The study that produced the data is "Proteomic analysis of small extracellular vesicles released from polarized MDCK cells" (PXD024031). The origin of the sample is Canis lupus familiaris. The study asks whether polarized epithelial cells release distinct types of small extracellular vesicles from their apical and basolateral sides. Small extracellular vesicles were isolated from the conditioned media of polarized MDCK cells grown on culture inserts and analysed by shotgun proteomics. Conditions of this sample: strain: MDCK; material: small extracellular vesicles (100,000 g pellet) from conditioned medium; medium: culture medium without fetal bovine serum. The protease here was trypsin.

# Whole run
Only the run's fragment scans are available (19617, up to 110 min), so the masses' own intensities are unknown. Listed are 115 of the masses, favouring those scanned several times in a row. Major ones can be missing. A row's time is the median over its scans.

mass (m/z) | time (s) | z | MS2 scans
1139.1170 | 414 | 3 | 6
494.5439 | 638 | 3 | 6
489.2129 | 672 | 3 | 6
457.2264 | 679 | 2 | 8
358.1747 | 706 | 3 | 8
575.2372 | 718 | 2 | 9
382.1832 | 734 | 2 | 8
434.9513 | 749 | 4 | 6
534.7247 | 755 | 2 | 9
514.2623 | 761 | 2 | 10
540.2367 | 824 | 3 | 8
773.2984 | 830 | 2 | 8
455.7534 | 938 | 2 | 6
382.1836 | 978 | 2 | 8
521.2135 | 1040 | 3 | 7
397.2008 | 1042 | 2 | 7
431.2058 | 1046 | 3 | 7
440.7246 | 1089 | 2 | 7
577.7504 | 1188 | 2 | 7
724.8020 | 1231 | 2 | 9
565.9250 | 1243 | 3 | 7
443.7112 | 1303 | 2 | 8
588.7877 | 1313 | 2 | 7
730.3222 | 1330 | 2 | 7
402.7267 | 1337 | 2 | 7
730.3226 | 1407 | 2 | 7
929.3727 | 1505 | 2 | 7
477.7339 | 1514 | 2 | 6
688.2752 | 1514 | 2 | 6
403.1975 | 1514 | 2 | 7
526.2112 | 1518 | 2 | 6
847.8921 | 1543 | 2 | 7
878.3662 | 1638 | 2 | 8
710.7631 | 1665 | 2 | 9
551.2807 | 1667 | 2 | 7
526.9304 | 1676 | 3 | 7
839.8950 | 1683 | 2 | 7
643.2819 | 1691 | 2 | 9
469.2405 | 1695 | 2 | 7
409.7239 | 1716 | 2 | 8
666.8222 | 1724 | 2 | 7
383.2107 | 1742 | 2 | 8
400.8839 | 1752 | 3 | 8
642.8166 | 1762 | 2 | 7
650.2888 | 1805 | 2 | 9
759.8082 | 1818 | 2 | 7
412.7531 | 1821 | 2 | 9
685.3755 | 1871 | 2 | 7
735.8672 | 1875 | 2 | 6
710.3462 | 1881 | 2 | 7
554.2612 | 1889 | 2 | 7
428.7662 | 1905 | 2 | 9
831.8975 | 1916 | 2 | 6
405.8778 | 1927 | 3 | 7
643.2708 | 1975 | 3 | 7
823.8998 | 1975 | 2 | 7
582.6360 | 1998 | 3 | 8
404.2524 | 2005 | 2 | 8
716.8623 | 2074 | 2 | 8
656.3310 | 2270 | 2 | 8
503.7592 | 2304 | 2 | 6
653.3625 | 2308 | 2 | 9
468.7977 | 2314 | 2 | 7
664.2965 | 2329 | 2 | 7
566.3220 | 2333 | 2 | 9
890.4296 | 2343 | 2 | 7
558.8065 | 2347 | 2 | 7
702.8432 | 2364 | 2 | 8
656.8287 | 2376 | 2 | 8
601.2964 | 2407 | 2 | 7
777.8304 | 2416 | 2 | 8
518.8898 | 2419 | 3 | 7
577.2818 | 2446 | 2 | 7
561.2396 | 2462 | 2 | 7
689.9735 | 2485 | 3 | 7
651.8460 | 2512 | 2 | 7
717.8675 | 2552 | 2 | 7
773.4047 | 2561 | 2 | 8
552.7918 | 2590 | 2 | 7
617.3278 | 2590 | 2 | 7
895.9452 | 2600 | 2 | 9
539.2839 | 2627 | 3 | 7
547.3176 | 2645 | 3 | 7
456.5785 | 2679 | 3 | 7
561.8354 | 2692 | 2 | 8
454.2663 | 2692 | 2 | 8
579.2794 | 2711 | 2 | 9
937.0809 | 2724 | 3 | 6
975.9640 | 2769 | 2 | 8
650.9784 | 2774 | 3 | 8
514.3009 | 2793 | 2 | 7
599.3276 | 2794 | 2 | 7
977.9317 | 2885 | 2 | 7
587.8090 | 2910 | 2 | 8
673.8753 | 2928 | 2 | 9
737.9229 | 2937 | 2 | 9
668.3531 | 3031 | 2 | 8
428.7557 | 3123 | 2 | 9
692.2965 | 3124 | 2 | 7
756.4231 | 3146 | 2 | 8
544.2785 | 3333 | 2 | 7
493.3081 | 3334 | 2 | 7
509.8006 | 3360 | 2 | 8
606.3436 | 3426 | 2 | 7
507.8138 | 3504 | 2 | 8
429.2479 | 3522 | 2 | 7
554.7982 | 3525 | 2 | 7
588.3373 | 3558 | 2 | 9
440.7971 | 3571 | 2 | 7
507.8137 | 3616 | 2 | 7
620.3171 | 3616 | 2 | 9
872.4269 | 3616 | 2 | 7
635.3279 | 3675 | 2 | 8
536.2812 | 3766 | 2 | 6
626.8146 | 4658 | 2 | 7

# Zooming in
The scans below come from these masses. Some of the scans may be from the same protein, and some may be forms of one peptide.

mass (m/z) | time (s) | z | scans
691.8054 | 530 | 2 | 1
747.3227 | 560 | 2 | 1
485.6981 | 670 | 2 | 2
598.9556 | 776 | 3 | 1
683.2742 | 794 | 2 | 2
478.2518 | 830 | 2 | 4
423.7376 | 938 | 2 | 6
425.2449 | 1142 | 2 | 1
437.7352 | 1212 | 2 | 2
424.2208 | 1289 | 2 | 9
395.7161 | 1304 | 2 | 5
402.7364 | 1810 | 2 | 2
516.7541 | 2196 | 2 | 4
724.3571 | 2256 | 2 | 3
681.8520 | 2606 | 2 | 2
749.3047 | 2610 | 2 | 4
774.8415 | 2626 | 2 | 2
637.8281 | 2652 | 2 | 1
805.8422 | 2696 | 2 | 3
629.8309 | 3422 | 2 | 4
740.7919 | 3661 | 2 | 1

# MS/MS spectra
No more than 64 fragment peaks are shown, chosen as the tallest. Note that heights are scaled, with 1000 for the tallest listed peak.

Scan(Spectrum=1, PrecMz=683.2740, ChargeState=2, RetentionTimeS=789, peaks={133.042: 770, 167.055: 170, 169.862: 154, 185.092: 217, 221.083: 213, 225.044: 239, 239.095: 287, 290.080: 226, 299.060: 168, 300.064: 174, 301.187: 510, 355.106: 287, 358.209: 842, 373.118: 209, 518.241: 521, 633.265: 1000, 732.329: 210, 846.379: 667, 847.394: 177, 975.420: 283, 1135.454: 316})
Call: ETC(+57.02)ENVDC(+57.02)GPGK
Chance of being right: 99%
Other candidates: none in contention
Protein: Follistatin (A0A8C0LS88)
Peak labels: 133.042 = immonium C(cam), 290.080 = internal C(+57.02)E, 301.187 = y3, 358.209 = y4, 373.118 = b3-H2O, 518.241 = y5, 633.265 = y6, 732.329 = y7, 846.379 = y8, 975.420 = y9, 1135.454 = y10

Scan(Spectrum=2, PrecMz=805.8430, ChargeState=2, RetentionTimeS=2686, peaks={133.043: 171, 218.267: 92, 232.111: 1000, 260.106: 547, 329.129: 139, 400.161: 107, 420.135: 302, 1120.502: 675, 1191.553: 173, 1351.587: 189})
Call: C(+57.02)VC(+57.02)APDC(+57.02)SNITWK
Chance of being right: 90%
Other candidates: none in contention
Protein: Follistatin (A0A8C0LS88)
Peak labels: 133.043 = a1, 232.111 = a2, 260.106 = b2, 329.129 = internal C(+57.02)AP, 420.135 = b3, 1120.502 = y9, 1191.553 = y10, 1351.587 = y11

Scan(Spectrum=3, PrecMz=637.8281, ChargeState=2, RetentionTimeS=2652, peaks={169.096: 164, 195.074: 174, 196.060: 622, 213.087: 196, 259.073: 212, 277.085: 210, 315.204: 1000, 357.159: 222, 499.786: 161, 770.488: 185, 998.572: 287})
Call: EM(+15.99)PMQTLIPAK
Chance of being right: 90%
Other candidates: none in contention
Protein: Prosaposin (A0A8C0N508)
Peak labels: 169.096 = internal PA, 213.087 = b2-CH4SO, 259.073 = b2-H2O, 277.085 = b2, 315.204 = y3, 357.159 = internal PMQ, 499.786 = y9^2, 770.488 = y7, 998.572 = y9

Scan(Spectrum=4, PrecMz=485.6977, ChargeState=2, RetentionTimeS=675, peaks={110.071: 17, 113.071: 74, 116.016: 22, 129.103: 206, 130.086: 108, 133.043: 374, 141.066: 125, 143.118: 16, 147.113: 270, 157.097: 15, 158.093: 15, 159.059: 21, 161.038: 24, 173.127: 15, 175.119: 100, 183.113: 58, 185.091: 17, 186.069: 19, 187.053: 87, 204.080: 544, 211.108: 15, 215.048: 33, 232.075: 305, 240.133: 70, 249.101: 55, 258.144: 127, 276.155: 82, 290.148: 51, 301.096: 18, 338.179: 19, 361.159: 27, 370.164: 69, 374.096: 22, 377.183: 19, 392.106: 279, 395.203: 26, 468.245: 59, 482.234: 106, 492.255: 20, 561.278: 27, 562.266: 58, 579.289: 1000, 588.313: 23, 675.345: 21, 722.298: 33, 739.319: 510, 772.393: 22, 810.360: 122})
Call: C(+57.02)AC(+57.02)PSGYR
Chance of being right: 99%
Other candidates: none in contention
Protein: Fibulin-7 (FBLN7, A0A8C0SBQ9)
Peak labels: 133.043 = a1, 157.097 = internal PS-CO, 158.093 = y1-NH3, 175.119 = y1, 185.091 = internal PS, 204.080 = a2, 232.075 = b2, 290.148 = y5^2, 338.179 = y2, 361.159 = y6-H2O^2, 370.164 = y6^2, 374.096 = b3-H2O, 392.106 = b3, 395.203 = y3, 482.234 = y4, 561.278 = y5-H2O, 562.266 = y5-NH3, 579.289 = y5, 722.298 = y6-NH3, 739.319 = y6, 810.360 = y7

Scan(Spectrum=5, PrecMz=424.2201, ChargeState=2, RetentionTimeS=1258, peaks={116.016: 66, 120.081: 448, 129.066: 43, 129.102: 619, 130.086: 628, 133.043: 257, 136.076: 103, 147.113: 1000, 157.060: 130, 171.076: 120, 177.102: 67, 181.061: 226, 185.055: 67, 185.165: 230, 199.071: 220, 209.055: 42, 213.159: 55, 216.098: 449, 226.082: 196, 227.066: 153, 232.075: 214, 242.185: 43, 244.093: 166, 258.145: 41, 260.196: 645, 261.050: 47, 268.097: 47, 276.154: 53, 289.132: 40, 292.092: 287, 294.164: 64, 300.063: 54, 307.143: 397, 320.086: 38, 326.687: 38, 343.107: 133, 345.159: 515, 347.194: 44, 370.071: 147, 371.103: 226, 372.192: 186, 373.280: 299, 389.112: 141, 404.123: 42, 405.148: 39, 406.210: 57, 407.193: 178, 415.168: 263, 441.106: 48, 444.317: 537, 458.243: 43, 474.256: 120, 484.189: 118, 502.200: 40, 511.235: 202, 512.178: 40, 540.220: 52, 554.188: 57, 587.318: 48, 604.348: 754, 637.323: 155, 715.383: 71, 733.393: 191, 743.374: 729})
Call: NEC(+57.02)ALLK
Chance of being right: 99%
Other candidates: none in contention
Protein: Follistatin (A0A8C0LS88)
Peak labels: 129.102 = y1-H2O, 130.086 = y1-NH3, 133.043 = immonium C(cam), 147.113 = y1, 216.098 = a2, 226.082 = b2-H2O, 227.066 = b2-NH3, 232.075 = internal C(+57.02)A, 242.185 = y2-H2O, 244.093 = b2, 260.196 = y2, 294.164 = y5-NH3^2, 345.159 = internal C(+57.02)AL, 373.280 = y3, 404.123 = b3, 444.317 = y4, 458.243 = internal C(+57.02)ALL, 587.318 = y5-NH3, 604.348 = y5, 715.383 = y6-H2O, 733.393 = y6

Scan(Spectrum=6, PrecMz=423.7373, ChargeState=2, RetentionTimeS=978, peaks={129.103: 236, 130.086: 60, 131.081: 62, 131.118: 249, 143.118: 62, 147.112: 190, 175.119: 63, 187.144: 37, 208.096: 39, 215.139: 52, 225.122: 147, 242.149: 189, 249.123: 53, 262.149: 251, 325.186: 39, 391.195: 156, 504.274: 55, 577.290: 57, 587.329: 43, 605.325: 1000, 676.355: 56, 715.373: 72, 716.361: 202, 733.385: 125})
Call: LQTLESR
Chance of being right: 99%
Other candidates: none in contention
Protein: Adhesion G-protein coupled receptor G1 (ADGRG1, A0A8C0S7E2)
Peak labels: 175.119 = y1, 187.144 = internal TL-CO, 215.139 = internal TL, 225.122 = b2-NH3, 242.149 = b2, 262.149 = y2, 325.186 = b3-H2O, 391.195 = y3, 504.274 = y4, 605.325 = y5, 715.373 = y6-H2O, 716.361 = y6-NH3, 733.385 = y6

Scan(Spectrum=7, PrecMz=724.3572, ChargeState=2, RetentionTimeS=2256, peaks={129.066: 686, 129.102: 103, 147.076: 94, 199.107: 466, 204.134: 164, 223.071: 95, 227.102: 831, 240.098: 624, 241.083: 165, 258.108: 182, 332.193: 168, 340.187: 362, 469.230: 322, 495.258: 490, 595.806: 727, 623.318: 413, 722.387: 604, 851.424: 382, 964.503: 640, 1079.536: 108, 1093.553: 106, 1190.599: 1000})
Call: EQPELEVQYQGK
Chance of being right: 99%
Other candidates: none in contention
Protein: Follistatin (A0A8C0LS88)
Peak labels: 129.102 = y1-H2O, 199.107 = internal PE-CO, 204.134 = y2, 227.102 = internal PE, 240.098 = b2-H2O, 241.083 = b2-NH3, 258.108 = b2, 332.193 = y3, 340.187 = internal PEL, 469.230 = internal PELE, 495.258 = y4, 595.806 = y10^2, 623.318 = y5, 722.387 = y6, 851.424 = y7, 964.503 = y8, 1093.553 = y9, 1190.599 = y10

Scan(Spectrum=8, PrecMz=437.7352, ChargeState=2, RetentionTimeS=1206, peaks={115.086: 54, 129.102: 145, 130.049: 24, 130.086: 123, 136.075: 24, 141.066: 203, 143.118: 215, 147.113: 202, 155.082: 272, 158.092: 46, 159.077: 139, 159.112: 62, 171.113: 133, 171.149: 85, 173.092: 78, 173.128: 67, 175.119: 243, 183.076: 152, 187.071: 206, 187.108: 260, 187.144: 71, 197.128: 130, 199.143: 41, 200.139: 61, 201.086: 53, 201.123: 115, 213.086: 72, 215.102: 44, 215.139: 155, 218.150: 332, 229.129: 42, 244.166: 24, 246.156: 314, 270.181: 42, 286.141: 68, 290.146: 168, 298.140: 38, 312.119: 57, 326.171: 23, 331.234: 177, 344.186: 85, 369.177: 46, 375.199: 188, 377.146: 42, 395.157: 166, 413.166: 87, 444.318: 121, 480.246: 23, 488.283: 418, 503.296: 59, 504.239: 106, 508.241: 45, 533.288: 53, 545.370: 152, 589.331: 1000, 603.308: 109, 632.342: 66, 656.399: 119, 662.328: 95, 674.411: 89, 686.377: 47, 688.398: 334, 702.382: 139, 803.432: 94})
Call: ADVTLEAR
Chance of being right: 99%
Other candidates: none in contention
Protein: Cadherin 3 (CDH3, A0A8I3NT32)
Peak labels: 158.092 = y1-NH3, 159.077 = a2, 175.119 = y1, 187.071 = b2, 229.129 = y2-NH3, 246.156 = y2, 286.141 = b3, 369.177 = b4-H2O, 375.199 = y3, 488.283 = y4, 589.331 = y5, 688.398 = y6, 803.432 = y7
Looks chimeric with: EAETLIAK (2+), giving 147.113 = y1, 201.086 = b2, 218.150 = y2, 331.234 = y3, 444.318 = y4, 545.370 = y5, 674.411 = y6

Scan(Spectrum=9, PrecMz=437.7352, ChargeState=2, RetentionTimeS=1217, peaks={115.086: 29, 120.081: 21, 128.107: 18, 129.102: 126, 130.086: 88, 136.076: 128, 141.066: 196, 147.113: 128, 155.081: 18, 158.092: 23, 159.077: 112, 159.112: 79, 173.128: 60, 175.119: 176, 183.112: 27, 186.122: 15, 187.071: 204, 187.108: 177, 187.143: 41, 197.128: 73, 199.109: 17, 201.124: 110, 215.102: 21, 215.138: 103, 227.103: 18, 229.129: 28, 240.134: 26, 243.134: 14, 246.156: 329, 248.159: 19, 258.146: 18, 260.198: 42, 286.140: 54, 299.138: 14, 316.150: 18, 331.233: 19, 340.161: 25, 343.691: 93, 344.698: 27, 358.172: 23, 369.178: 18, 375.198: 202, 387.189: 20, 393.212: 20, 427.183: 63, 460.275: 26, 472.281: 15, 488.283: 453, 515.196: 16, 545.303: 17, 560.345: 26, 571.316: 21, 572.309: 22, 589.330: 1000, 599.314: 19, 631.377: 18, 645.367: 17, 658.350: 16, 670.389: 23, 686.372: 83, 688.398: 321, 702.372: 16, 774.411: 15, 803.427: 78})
The same precursor as scan 8 and at about the same time. Recurring here: scan 8's b3, y1, y2, y3, y4, y5, y6 and y7.
Call: ADVTLEAR
Chance of being right: 99%
Other candidates: none in contention
Protein: Cadherin 3 (CDH3, A0A8I3NT32)
Peak labels: 158.092 = y1-NH3, 159.077 = a2, 173.128 = internal VT-CO, 175.119 = y1, 183.112 = internal VT-H2O, 187.071 = b2, 187.108 = internal DV-CO, 187.143 = internal TL-CO, 197.128 = internal TL-H2O, 201.124 = internal VT, 215.102 = internal DV, 215.138 = internal TL, 229.129 = y2-NH3, 243.134 = internal LE, 246.156 = y2, 258.146 = a3, 286.140 = b3, 316.150 = internal DVT, 358.172 = y3-NH3, 369.178 = b4-H2O, 375.198 = y3, 387.189 = b4, 393.212 = y7-H2O^2, 488.283 = y4, 571.316 = y5-H2O, 572.309 = y5-NH3, 589.330 = y5, 670.389 = y6-H2O, 688.398 = y6, 803.427 = y7

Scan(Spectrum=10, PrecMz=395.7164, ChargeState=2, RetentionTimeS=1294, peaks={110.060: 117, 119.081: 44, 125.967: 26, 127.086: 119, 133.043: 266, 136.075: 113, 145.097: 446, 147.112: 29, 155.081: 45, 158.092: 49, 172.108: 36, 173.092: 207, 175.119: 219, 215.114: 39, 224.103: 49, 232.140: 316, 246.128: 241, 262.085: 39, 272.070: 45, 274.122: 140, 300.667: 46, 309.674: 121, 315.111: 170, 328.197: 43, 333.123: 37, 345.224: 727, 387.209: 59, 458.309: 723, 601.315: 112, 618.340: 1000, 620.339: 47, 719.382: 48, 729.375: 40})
Call: ATC(+57.02)LLGR
Chance of being right: 99%
Other candidates: none in contention
Protein: Follistatin (A0A8C0LS88)
Peak labels: 133.043 = immonium C(cam), 145.097 = a2, 155.081 = b2-H2O, 158.092 = y1-NH3, 173.092 = b2, 175.119 = y1, 215.114 = y2-NH3, 232.140 = y2, 246.128 = internal C(+57.02)L-CO, 262.085 = internal TC(+57.02), 274.122 = internal C(+57.02)L, 309.674 = y5^2, 315.111 = b3-H2O, 328.197 = y3-NH3, 333.123 = b3, 345.224 = y3, 387.209 = internal C(+57.02)LL, 458.309 = y4, 601.315 = y5-NH3, 618.340 = y5, 719.382 = y6

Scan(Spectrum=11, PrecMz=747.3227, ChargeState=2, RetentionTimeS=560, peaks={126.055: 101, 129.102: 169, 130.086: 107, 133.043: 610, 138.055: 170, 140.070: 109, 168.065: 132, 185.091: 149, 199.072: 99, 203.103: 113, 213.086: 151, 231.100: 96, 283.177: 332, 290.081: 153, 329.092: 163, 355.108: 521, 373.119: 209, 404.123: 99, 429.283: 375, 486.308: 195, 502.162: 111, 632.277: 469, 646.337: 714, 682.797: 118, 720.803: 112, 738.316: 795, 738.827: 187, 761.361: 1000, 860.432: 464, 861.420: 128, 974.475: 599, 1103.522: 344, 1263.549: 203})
Compared with scan 1, the neutral mass is about 128.10 Da heavier. Shifted by that mass: scan 1's y3 to 429.283 (y4 here), y4 to 486.308 (y5 here), y5 to 646.337 (y6 here), y6 to 761.361 (y7 here), y7 to 860.432 (y8 here).
Call: ETC(+57.02)ENVDC(+57.02)GPGKK
Chance of being right: 99%
Other candidates: none in contention
Protein: Follistatin (A0A8C0LS88)
Peak labels: 129.102 = y1-H2O, 130.086 = y1-NH3, 133.043 = immonium C(cam), 203.103 = a2, 213.086 = b2-H2O, 231.100 = b2, 283.177 = internal PGK, 290.081 = internal C(+57.02)E, 373.119 = b3-H2O, 404.123 = internal C(+57.02)EN, 429.283 = y4, 486.308 = y5, 502.162 = b4-H2O, 632.277 = y11^2, 646.337 = y6, 682.797 = y12^2, 738.316 = parent-H2O^2, 761.361 = y7, 860.432 = y8, 974.475 = y9, 1103.522 = y10, 1263.549 = y11

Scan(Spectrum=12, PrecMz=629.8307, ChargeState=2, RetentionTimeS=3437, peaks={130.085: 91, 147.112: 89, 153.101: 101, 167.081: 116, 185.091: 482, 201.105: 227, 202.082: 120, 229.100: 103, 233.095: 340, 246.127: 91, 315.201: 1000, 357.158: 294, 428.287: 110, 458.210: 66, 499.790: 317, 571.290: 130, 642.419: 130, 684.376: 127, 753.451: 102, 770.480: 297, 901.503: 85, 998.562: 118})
Against scan 3, the neutral mass is about 15.99 Da lighter. Shared peaks include that scan's y3, y7, y9 and y9^2.
Call: EMPMQTLIPAK
Chance of being right: 99%
Other candidates: none in contention
Protein: Prosaposin (A0A8C0N508)
Peak labels: 130.085 = y1-NH3, 147.112 = y1, 201.105 = internal MP-CO, 229.100 = internal MP, 233.095 = a2, 315.201 = y3, 357.158 = internal PMQ, 428.287 = y4, 499.790 = y9^2, 571.290 = internal PMQTL, 642.419 = y6, 684.376 = internal PMQTLI, 753.451 = y7-NH3, 770.480 = y7, 901.503 = y8, 998.562 = y9

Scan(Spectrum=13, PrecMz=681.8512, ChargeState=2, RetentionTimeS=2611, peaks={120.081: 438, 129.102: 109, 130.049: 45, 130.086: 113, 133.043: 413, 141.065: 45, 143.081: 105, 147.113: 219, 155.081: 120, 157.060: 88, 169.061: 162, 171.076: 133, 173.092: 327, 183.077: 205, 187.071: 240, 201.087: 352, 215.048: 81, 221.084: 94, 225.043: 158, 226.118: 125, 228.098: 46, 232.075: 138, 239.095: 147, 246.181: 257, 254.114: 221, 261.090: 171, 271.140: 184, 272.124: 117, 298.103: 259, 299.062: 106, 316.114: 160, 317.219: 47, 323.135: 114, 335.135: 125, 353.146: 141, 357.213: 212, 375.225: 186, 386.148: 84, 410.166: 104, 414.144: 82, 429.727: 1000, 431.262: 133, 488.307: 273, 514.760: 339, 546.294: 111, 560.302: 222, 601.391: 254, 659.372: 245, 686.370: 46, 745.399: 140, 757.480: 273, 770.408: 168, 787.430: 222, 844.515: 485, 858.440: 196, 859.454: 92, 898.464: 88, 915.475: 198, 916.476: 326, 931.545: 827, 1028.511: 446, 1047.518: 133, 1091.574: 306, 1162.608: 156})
Call: EAAC(+57.02)SSGVLLEVK
Chance of being right: 99%
Other candidates: none in contention
Protein: Follistatin (A0A8C0LS88)
Peak labels: 129.102 = y1-H2O, 130.086 = y1-NH3, 133.043 = immonium C(cam), 147.113 = y1, 173.092 = a2, 183.077 = b2-H2O, 201.087 = b2, 246.181 = y2, 254.114 = b3-H2O, 272.124 = b3, 357.213 = y3-H2O, 375.225 = y3, 414.144 = b4-H2O, 488.307 = y4, 546.294 = y10^2, 601.391 = y5, 757.480 = y7, 844.515 = y8, 931.545 = y9, 1091.574 = y10, 1162.608 = y11

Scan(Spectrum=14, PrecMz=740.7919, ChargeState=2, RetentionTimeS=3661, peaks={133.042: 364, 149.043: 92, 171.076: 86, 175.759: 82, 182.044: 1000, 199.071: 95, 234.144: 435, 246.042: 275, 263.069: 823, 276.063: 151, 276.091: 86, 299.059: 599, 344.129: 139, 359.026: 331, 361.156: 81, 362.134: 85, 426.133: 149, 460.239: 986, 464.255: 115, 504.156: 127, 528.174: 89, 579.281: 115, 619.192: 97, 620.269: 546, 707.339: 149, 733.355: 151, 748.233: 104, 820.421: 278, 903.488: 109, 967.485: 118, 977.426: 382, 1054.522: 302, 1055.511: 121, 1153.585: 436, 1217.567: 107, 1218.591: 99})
Call: C(+39.99)SLC(+57.02)DELC(+57.02)PESK
Chance of being right: 70%
Other candidates: none in contention
Protein: Follistatin (A0A8C0LS88), if the peptide is right
Peak labels: 133.042 = immonium C(cam), 234.144 = y2, 344.129 = b3, 361.156 = internal SLC(+57.02), 460.239 = y4, 504.156 = b4, 619.192 = b5, 620.269 = y5, 733.355 = y6, 748.233 = b6, 977.426 = y8

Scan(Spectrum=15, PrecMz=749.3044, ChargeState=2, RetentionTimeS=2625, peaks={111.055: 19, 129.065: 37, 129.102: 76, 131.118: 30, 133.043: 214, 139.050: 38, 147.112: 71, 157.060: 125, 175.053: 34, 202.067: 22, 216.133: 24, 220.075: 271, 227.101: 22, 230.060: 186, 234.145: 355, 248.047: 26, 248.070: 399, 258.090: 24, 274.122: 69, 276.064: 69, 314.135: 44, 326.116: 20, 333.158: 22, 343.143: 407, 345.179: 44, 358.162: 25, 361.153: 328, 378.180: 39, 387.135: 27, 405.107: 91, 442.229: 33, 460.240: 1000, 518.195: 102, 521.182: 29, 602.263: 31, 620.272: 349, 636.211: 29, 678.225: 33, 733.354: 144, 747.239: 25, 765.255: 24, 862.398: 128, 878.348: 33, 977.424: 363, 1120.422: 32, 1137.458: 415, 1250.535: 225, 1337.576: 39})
Call: C(+57.02)SLC(+57.02)DELC(+57.02)PESK
Chance of being right: 99%
Other candidates: none in contention
Protein: Follistatin (A0A8C0LS88)
Peak labels: 129.102 = y1-H2O, 133.043 = a1, 147.112 = y1, 216.133 = y2-H2O, 220.075 = a2, 227.101 = internal PE, 230.060 = b2-H2O, 234.145 = y2, 248.070 = b2, 258.090 = internal C(+57.02)P, 274.122 = internal LC(+57.02), 276.064 = internal C(+57.02)D, 314.135 = internal PES, 333.158 = a3, 343.143 = b3-H2O, 345.179 = y3-H2O, 358.162 = internal DEL, 361.153 = b3, 387.135 = internal C(+57.02)PE, 405.107 = internal C(+57.02)DE, 442.229 = y4-H2O, 460.240 = y4, 518.195 = internal LC(+57.02)DE, 521.182 = b4, 602.263 = y5-H2O, 620.272 = y5, 636.211 = b5, 733.354 = y6, 747.239 = b6-H2O, 765.255 = b6, 862.398 = y7, 878.348 = b7, 977.424 = y8, 1120.422 = y9-NH3, 1137.458 = y9, 1250.535 = y10, 1337.576 = y11

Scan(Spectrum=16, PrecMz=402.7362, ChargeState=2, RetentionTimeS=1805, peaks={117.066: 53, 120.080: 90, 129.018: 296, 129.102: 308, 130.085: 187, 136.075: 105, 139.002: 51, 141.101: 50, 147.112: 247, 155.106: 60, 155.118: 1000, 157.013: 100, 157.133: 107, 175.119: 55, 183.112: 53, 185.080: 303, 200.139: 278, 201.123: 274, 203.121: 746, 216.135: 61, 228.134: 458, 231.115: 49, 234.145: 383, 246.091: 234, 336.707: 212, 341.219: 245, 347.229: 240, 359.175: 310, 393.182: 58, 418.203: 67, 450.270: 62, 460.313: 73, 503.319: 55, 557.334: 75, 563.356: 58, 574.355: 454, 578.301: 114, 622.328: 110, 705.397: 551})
Call: VMNLISK
Chance of being right: 99%
Other candidates: none in contention
Protein: ST13 Hsp70 interacting protein (LOC119881714, A0A8C0T3A6)
Peak labels: 129.102 = y1-H2O, 130.085 = y1-NH3, 147.112 = y1, 203.121 = a2, 216.135 = y2-H2O, 231.115 = b2, 234.145 = y2, 341.219 = internal NLI, 347.229 = y3, 359.175 = internal MNL, 460.313 = y4, 557.334 = y5-NH3, 574.355 = y5, 705.397 = y6

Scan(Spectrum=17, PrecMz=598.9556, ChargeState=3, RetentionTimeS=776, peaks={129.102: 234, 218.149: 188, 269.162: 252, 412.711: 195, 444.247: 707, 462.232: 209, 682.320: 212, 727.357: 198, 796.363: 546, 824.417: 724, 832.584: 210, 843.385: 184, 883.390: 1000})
Call: KAAAAEDGEQPGPEPEAK
Chance of being right: 90%
Other candidates: none in contention
Protein: DNA-(apurinic or apyrimidinic site) endonuclease (APEX1, A0A8I3PLA3)
Peak labels: 129.102 = y1-H2O, 218.149 = y2, 412.711 = y8^2, 444.247 = y4, 727.357 = y7, 824.417 = y8, 843.385 = b9
Looks chimeric with: GGSISGGGYGSGGGK (2+), giving 462.232 = y6, 682.320 = y8, 796.363 = y10, 883.390 = y11

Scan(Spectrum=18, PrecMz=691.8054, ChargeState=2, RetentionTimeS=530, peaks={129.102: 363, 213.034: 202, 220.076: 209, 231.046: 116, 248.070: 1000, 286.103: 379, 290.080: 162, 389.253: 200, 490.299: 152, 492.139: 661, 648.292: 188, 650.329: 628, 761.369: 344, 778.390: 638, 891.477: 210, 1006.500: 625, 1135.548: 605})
Call: SC(+57.02)EDIQC(+57.02)TGGKK
Chance of being right: 99%
Other candidates: none in contention
Protein: Follistatin (A0A8C0LS88)
Peak labels: 129.102 = y1-H2O, 220.076 = a2, 248.070 = b2, 290.080 = internal C(+57.02)E, 389.253 = y4, 490.299 = y5, 492.139 = b4, 648.292 = y11^2, 650.329 = y6, 761.369 = y7-NH3, 778.390 = y7, 891.477 = y8, 1006.500 = y9, 1135.548 = y10

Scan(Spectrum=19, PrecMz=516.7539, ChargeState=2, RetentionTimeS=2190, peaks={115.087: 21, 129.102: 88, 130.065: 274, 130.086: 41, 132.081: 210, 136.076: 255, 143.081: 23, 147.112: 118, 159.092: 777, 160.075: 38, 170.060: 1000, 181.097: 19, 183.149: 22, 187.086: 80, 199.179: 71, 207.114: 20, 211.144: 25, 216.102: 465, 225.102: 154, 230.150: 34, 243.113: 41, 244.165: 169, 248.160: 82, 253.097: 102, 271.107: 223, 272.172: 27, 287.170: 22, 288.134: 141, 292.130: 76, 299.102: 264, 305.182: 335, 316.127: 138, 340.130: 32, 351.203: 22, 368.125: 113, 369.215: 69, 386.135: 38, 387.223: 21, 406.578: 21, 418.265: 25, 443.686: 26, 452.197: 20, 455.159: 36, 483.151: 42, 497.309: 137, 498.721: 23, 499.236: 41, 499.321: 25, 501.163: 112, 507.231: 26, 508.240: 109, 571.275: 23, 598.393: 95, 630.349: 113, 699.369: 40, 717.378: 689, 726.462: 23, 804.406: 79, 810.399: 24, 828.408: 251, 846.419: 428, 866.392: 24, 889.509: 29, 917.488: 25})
Call: WESDPLGTK
Chance of being right: 99%
Other candidates: none in contention
Protein: Amyloid-beta A4 protein (Q56JK6)
Peak labels: 129.102 = y1-H2O, 130.086 = y1-NH3, 147.112 = y1, 159.092 = immonium W, 183.149 = internal PL-CO, 211.144 = internal PL, 230.150 = y2-H2O, 248.160 = y2, 287.170 = y3-H2O, 288.134 = a2, 305.182 = y3, 316.127 = b2, 369.215 = internal PLGT, 418.265 = y4, 497.309 = y5-H2O, 508.240 = parent-NH3^2, 630.349 = y6, 699.369 = y7-H2O, 717.378 = y7, 828.408 = y8-H2O, 846.419 = y8

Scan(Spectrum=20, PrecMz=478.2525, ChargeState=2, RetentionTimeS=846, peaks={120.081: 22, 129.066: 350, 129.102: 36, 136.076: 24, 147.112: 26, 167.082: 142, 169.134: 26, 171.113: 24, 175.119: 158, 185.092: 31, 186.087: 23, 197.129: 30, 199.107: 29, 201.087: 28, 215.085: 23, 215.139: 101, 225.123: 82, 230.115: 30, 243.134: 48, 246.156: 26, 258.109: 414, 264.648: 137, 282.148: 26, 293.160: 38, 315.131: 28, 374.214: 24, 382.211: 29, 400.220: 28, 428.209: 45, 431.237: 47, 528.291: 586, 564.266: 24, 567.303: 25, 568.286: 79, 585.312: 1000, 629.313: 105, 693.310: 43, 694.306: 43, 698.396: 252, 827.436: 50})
Call: GAELGPGQAR
Chance of being right: 99%
Other candidates: none in contention
Protein: Cadherin 3 (CDH3, A0A8I3NT32)
Peak labels: 129.066 = b2, 171.113 = internal LG, 175.119 = y1, 186.087 = internal GQ, 201.087 = internal AE, 215.139 = internal EL-CO, 225.123 = internal EL-H2O, 230.115 = a3, 243.134 = internal EL, 246.156 = y2, 258.109 = b3, 264.648 = y5^2, 293.160 = y6^2, 374.214 = y3, 400.220 = a5, 428.209 = b5, 431.237 = y4, 528.291 = y5, 568.286 = y6-NH3, 585.312 = y6, 698.396 = y7, 827.436 = y8

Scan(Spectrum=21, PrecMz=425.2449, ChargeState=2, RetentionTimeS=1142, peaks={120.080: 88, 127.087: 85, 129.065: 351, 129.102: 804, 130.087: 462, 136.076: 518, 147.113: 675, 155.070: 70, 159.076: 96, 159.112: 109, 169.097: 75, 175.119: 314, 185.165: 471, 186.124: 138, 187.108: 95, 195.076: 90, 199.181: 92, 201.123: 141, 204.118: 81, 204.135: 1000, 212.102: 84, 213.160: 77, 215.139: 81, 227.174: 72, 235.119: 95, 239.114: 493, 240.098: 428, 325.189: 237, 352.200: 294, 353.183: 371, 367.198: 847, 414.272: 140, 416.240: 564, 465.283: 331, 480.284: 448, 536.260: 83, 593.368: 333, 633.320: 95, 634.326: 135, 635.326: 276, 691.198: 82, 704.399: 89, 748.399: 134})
Call: QQIIYGK
Chance of being right: 99%
Other candidates: none in contention
Protein: Growth/differentiation factor 11 (GDF11, A0A8C0NA37)
Peak labels: 129.102 = y1-H2O, 130.087 = y1-NH3, 136.076 = immonium Y, 147.113 = y1, 186.124 = y2-H2O, 187.108 = y2-NH3, 199.181 = internal II-CO, 204.135 = y2, 227.174 = internal II, 239.114 = b2-H2O, 240.098 = b2-NH3, 352.200 = b3-H2O, 353.183 = b3-NH3, 367.198 = y3, 416.240 = parent-H2O^2, 465.283 = b4-H2O, 480.284 = y4, 593.368 = y5, 704.399 = y6-NH3

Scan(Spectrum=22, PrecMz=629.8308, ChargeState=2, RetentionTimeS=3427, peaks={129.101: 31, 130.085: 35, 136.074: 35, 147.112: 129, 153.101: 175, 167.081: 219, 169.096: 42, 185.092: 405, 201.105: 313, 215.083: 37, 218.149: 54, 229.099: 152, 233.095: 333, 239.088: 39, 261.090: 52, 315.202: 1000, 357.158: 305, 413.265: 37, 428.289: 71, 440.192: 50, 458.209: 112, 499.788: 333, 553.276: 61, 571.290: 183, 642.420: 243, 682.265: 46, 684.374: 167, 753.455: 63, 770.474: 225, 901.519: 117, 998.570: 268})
Same precursor as scan 12 and at about the same time. The peaks in common include scan 12's y1, y3, y4, y6, y7, y8, y9 and y9^2.
Call: EMPMQTLIPAK
Chance of being right: 99%
Other candidates: none in contention
Protein: Prosaposin (A0A8C0N508)
Peak labels: 129.101 = y1-H2O, 130.085 = y1-NH3, 147.112 = y1, 169.096 = internal PA, 201.105 = internal MP-CO, 218.149 = y2, 229.099 = internal MP, 233.095 = a2, 261.090 = b2, 315.202 = y3, 357.158 = internal PMQ, 428.289 = y4, 458.209 = internal PMQT, 499.788 = y9^2, 571.290 = internal PMQTL, 642.420 = y6, 684.374 = internal PMQTLI, 753.455 = y7-NH3, 770.474 = y7, 901.519 = y8, 998.570 = y9

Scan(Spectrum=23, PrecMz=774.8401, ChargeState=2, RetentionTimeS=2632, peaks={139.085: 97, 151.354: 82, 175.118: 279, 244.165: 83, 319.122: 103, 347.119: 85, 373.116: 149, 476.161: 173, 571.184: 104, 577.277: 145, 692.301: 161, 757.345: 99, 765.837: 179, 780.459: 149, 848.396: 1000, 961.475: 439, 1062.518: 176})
Call: C(+57.02)PDNTLGVDC(+57.02)IER
Chance of being right: 99%
Other candidates: none in contention
Protein: Nidogen-1 (A0A8C0Q6G5)
Peak labels: 175.118 = y1, 373.116 = b3, 571.184 = b5-NH3, 577.277 = y4, 692.301 = y5, 765.837 = parent-H2O^2, 848.396 = y7, 961.475 = y8, 1062.518 = y9

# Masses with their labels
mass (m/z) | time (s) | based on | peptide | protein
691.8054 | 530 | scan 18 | SC(+57.02)EDIQC(+57.02)TGGKK | Follistatin (A0A8C0LS88)
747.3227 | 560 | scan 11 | ETC(+57.02)ENVDC(+57.02)GPGKK | Follistatin (A0A8C0LS88)
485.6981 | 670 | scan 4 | C(+57.02)AC(+57.02)PSGYR | FBLN7
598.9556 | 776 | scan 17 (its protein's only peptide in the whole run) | KAAAAEDGEQPGPEPEAK | APEX1 (rests on one peptide)
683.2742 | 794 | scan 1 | ETC(+57.02)ENVDC(+57.02)GPGK | Follistatin (A0A8C0LS88)
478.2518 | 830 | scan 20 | GAELGPGQAR | CDH3
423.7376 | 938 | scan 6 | LQTLESR | ADGRG1
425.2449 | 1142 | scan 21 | QQIIYGK | GDF11
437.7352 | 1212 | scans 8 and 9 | ADVTLEAR | CDH3
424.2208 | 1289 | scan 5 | NEC(+57.02)ALLK | Follistatin (A0A8C0LS88)
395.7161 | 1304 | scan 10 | ATC(+57.02)LLGR | Follistatin (A0A8C0LS88)
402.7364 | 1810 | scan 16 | VMNLISK | ST13 Hsp70 interacting protein (A0A8C0T3A6)
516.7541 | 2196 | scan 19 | WESDPLGTK | Amyloid-beta A4 protein (Q56JK6)
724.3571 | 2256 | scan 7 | EQPELEVQYQGK | Follistatin (A0A8C0LS88)
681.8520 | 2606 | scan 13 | EAAC(+57.02)SSGVLLEVK | Follistatin (A0A8C0LS88)
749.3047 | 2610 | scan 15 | C(+57.02)SLC(+57.02)DELC(+57.02)PESK | Follistatin (A0A8C0LS88)
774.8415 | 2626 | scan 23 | C(+57.02)PDNTLGVDC(+57.02)IER | Nidogen-1 (A0A8C0Q6G5)
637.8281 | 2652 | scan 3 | EM(+15.99)PMQTLIPAK | Prosaposin (A0A8C0N508)
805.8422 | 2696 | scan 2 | C(+57.02)VC(+57.02)APDC(+57.02)SNITWK | Follistatin (A0A8C0LS88)
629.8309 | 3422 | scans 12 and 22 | EMPMQTLIPAK | Prosaposin (A0A8C0N508)
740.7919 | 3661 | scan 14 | C(+39.99)SLC(+57.02)DELC(+57.02)PESK (uncertain) | Follistatin (A0A8C0LS88), if the peptide is right

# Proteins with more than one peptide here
- Scans 1, 2, 5, 7, 10, 11, 13, 15 and 18: 9 peptides of Follistatin (A0A8C0LS88). These scans cover residues 88-100, 111-123, 136-142, 147-158, 218-224, 239-250, 262-273 and 294-306 of its 339 residues. Scan 14 may belong here too.
- Scans 8, 9 and 20: 2 peptides of Cadherin 3 (CDH3, A0A8I3NT32). These scans cover residues 243-260 of its 1032 residues.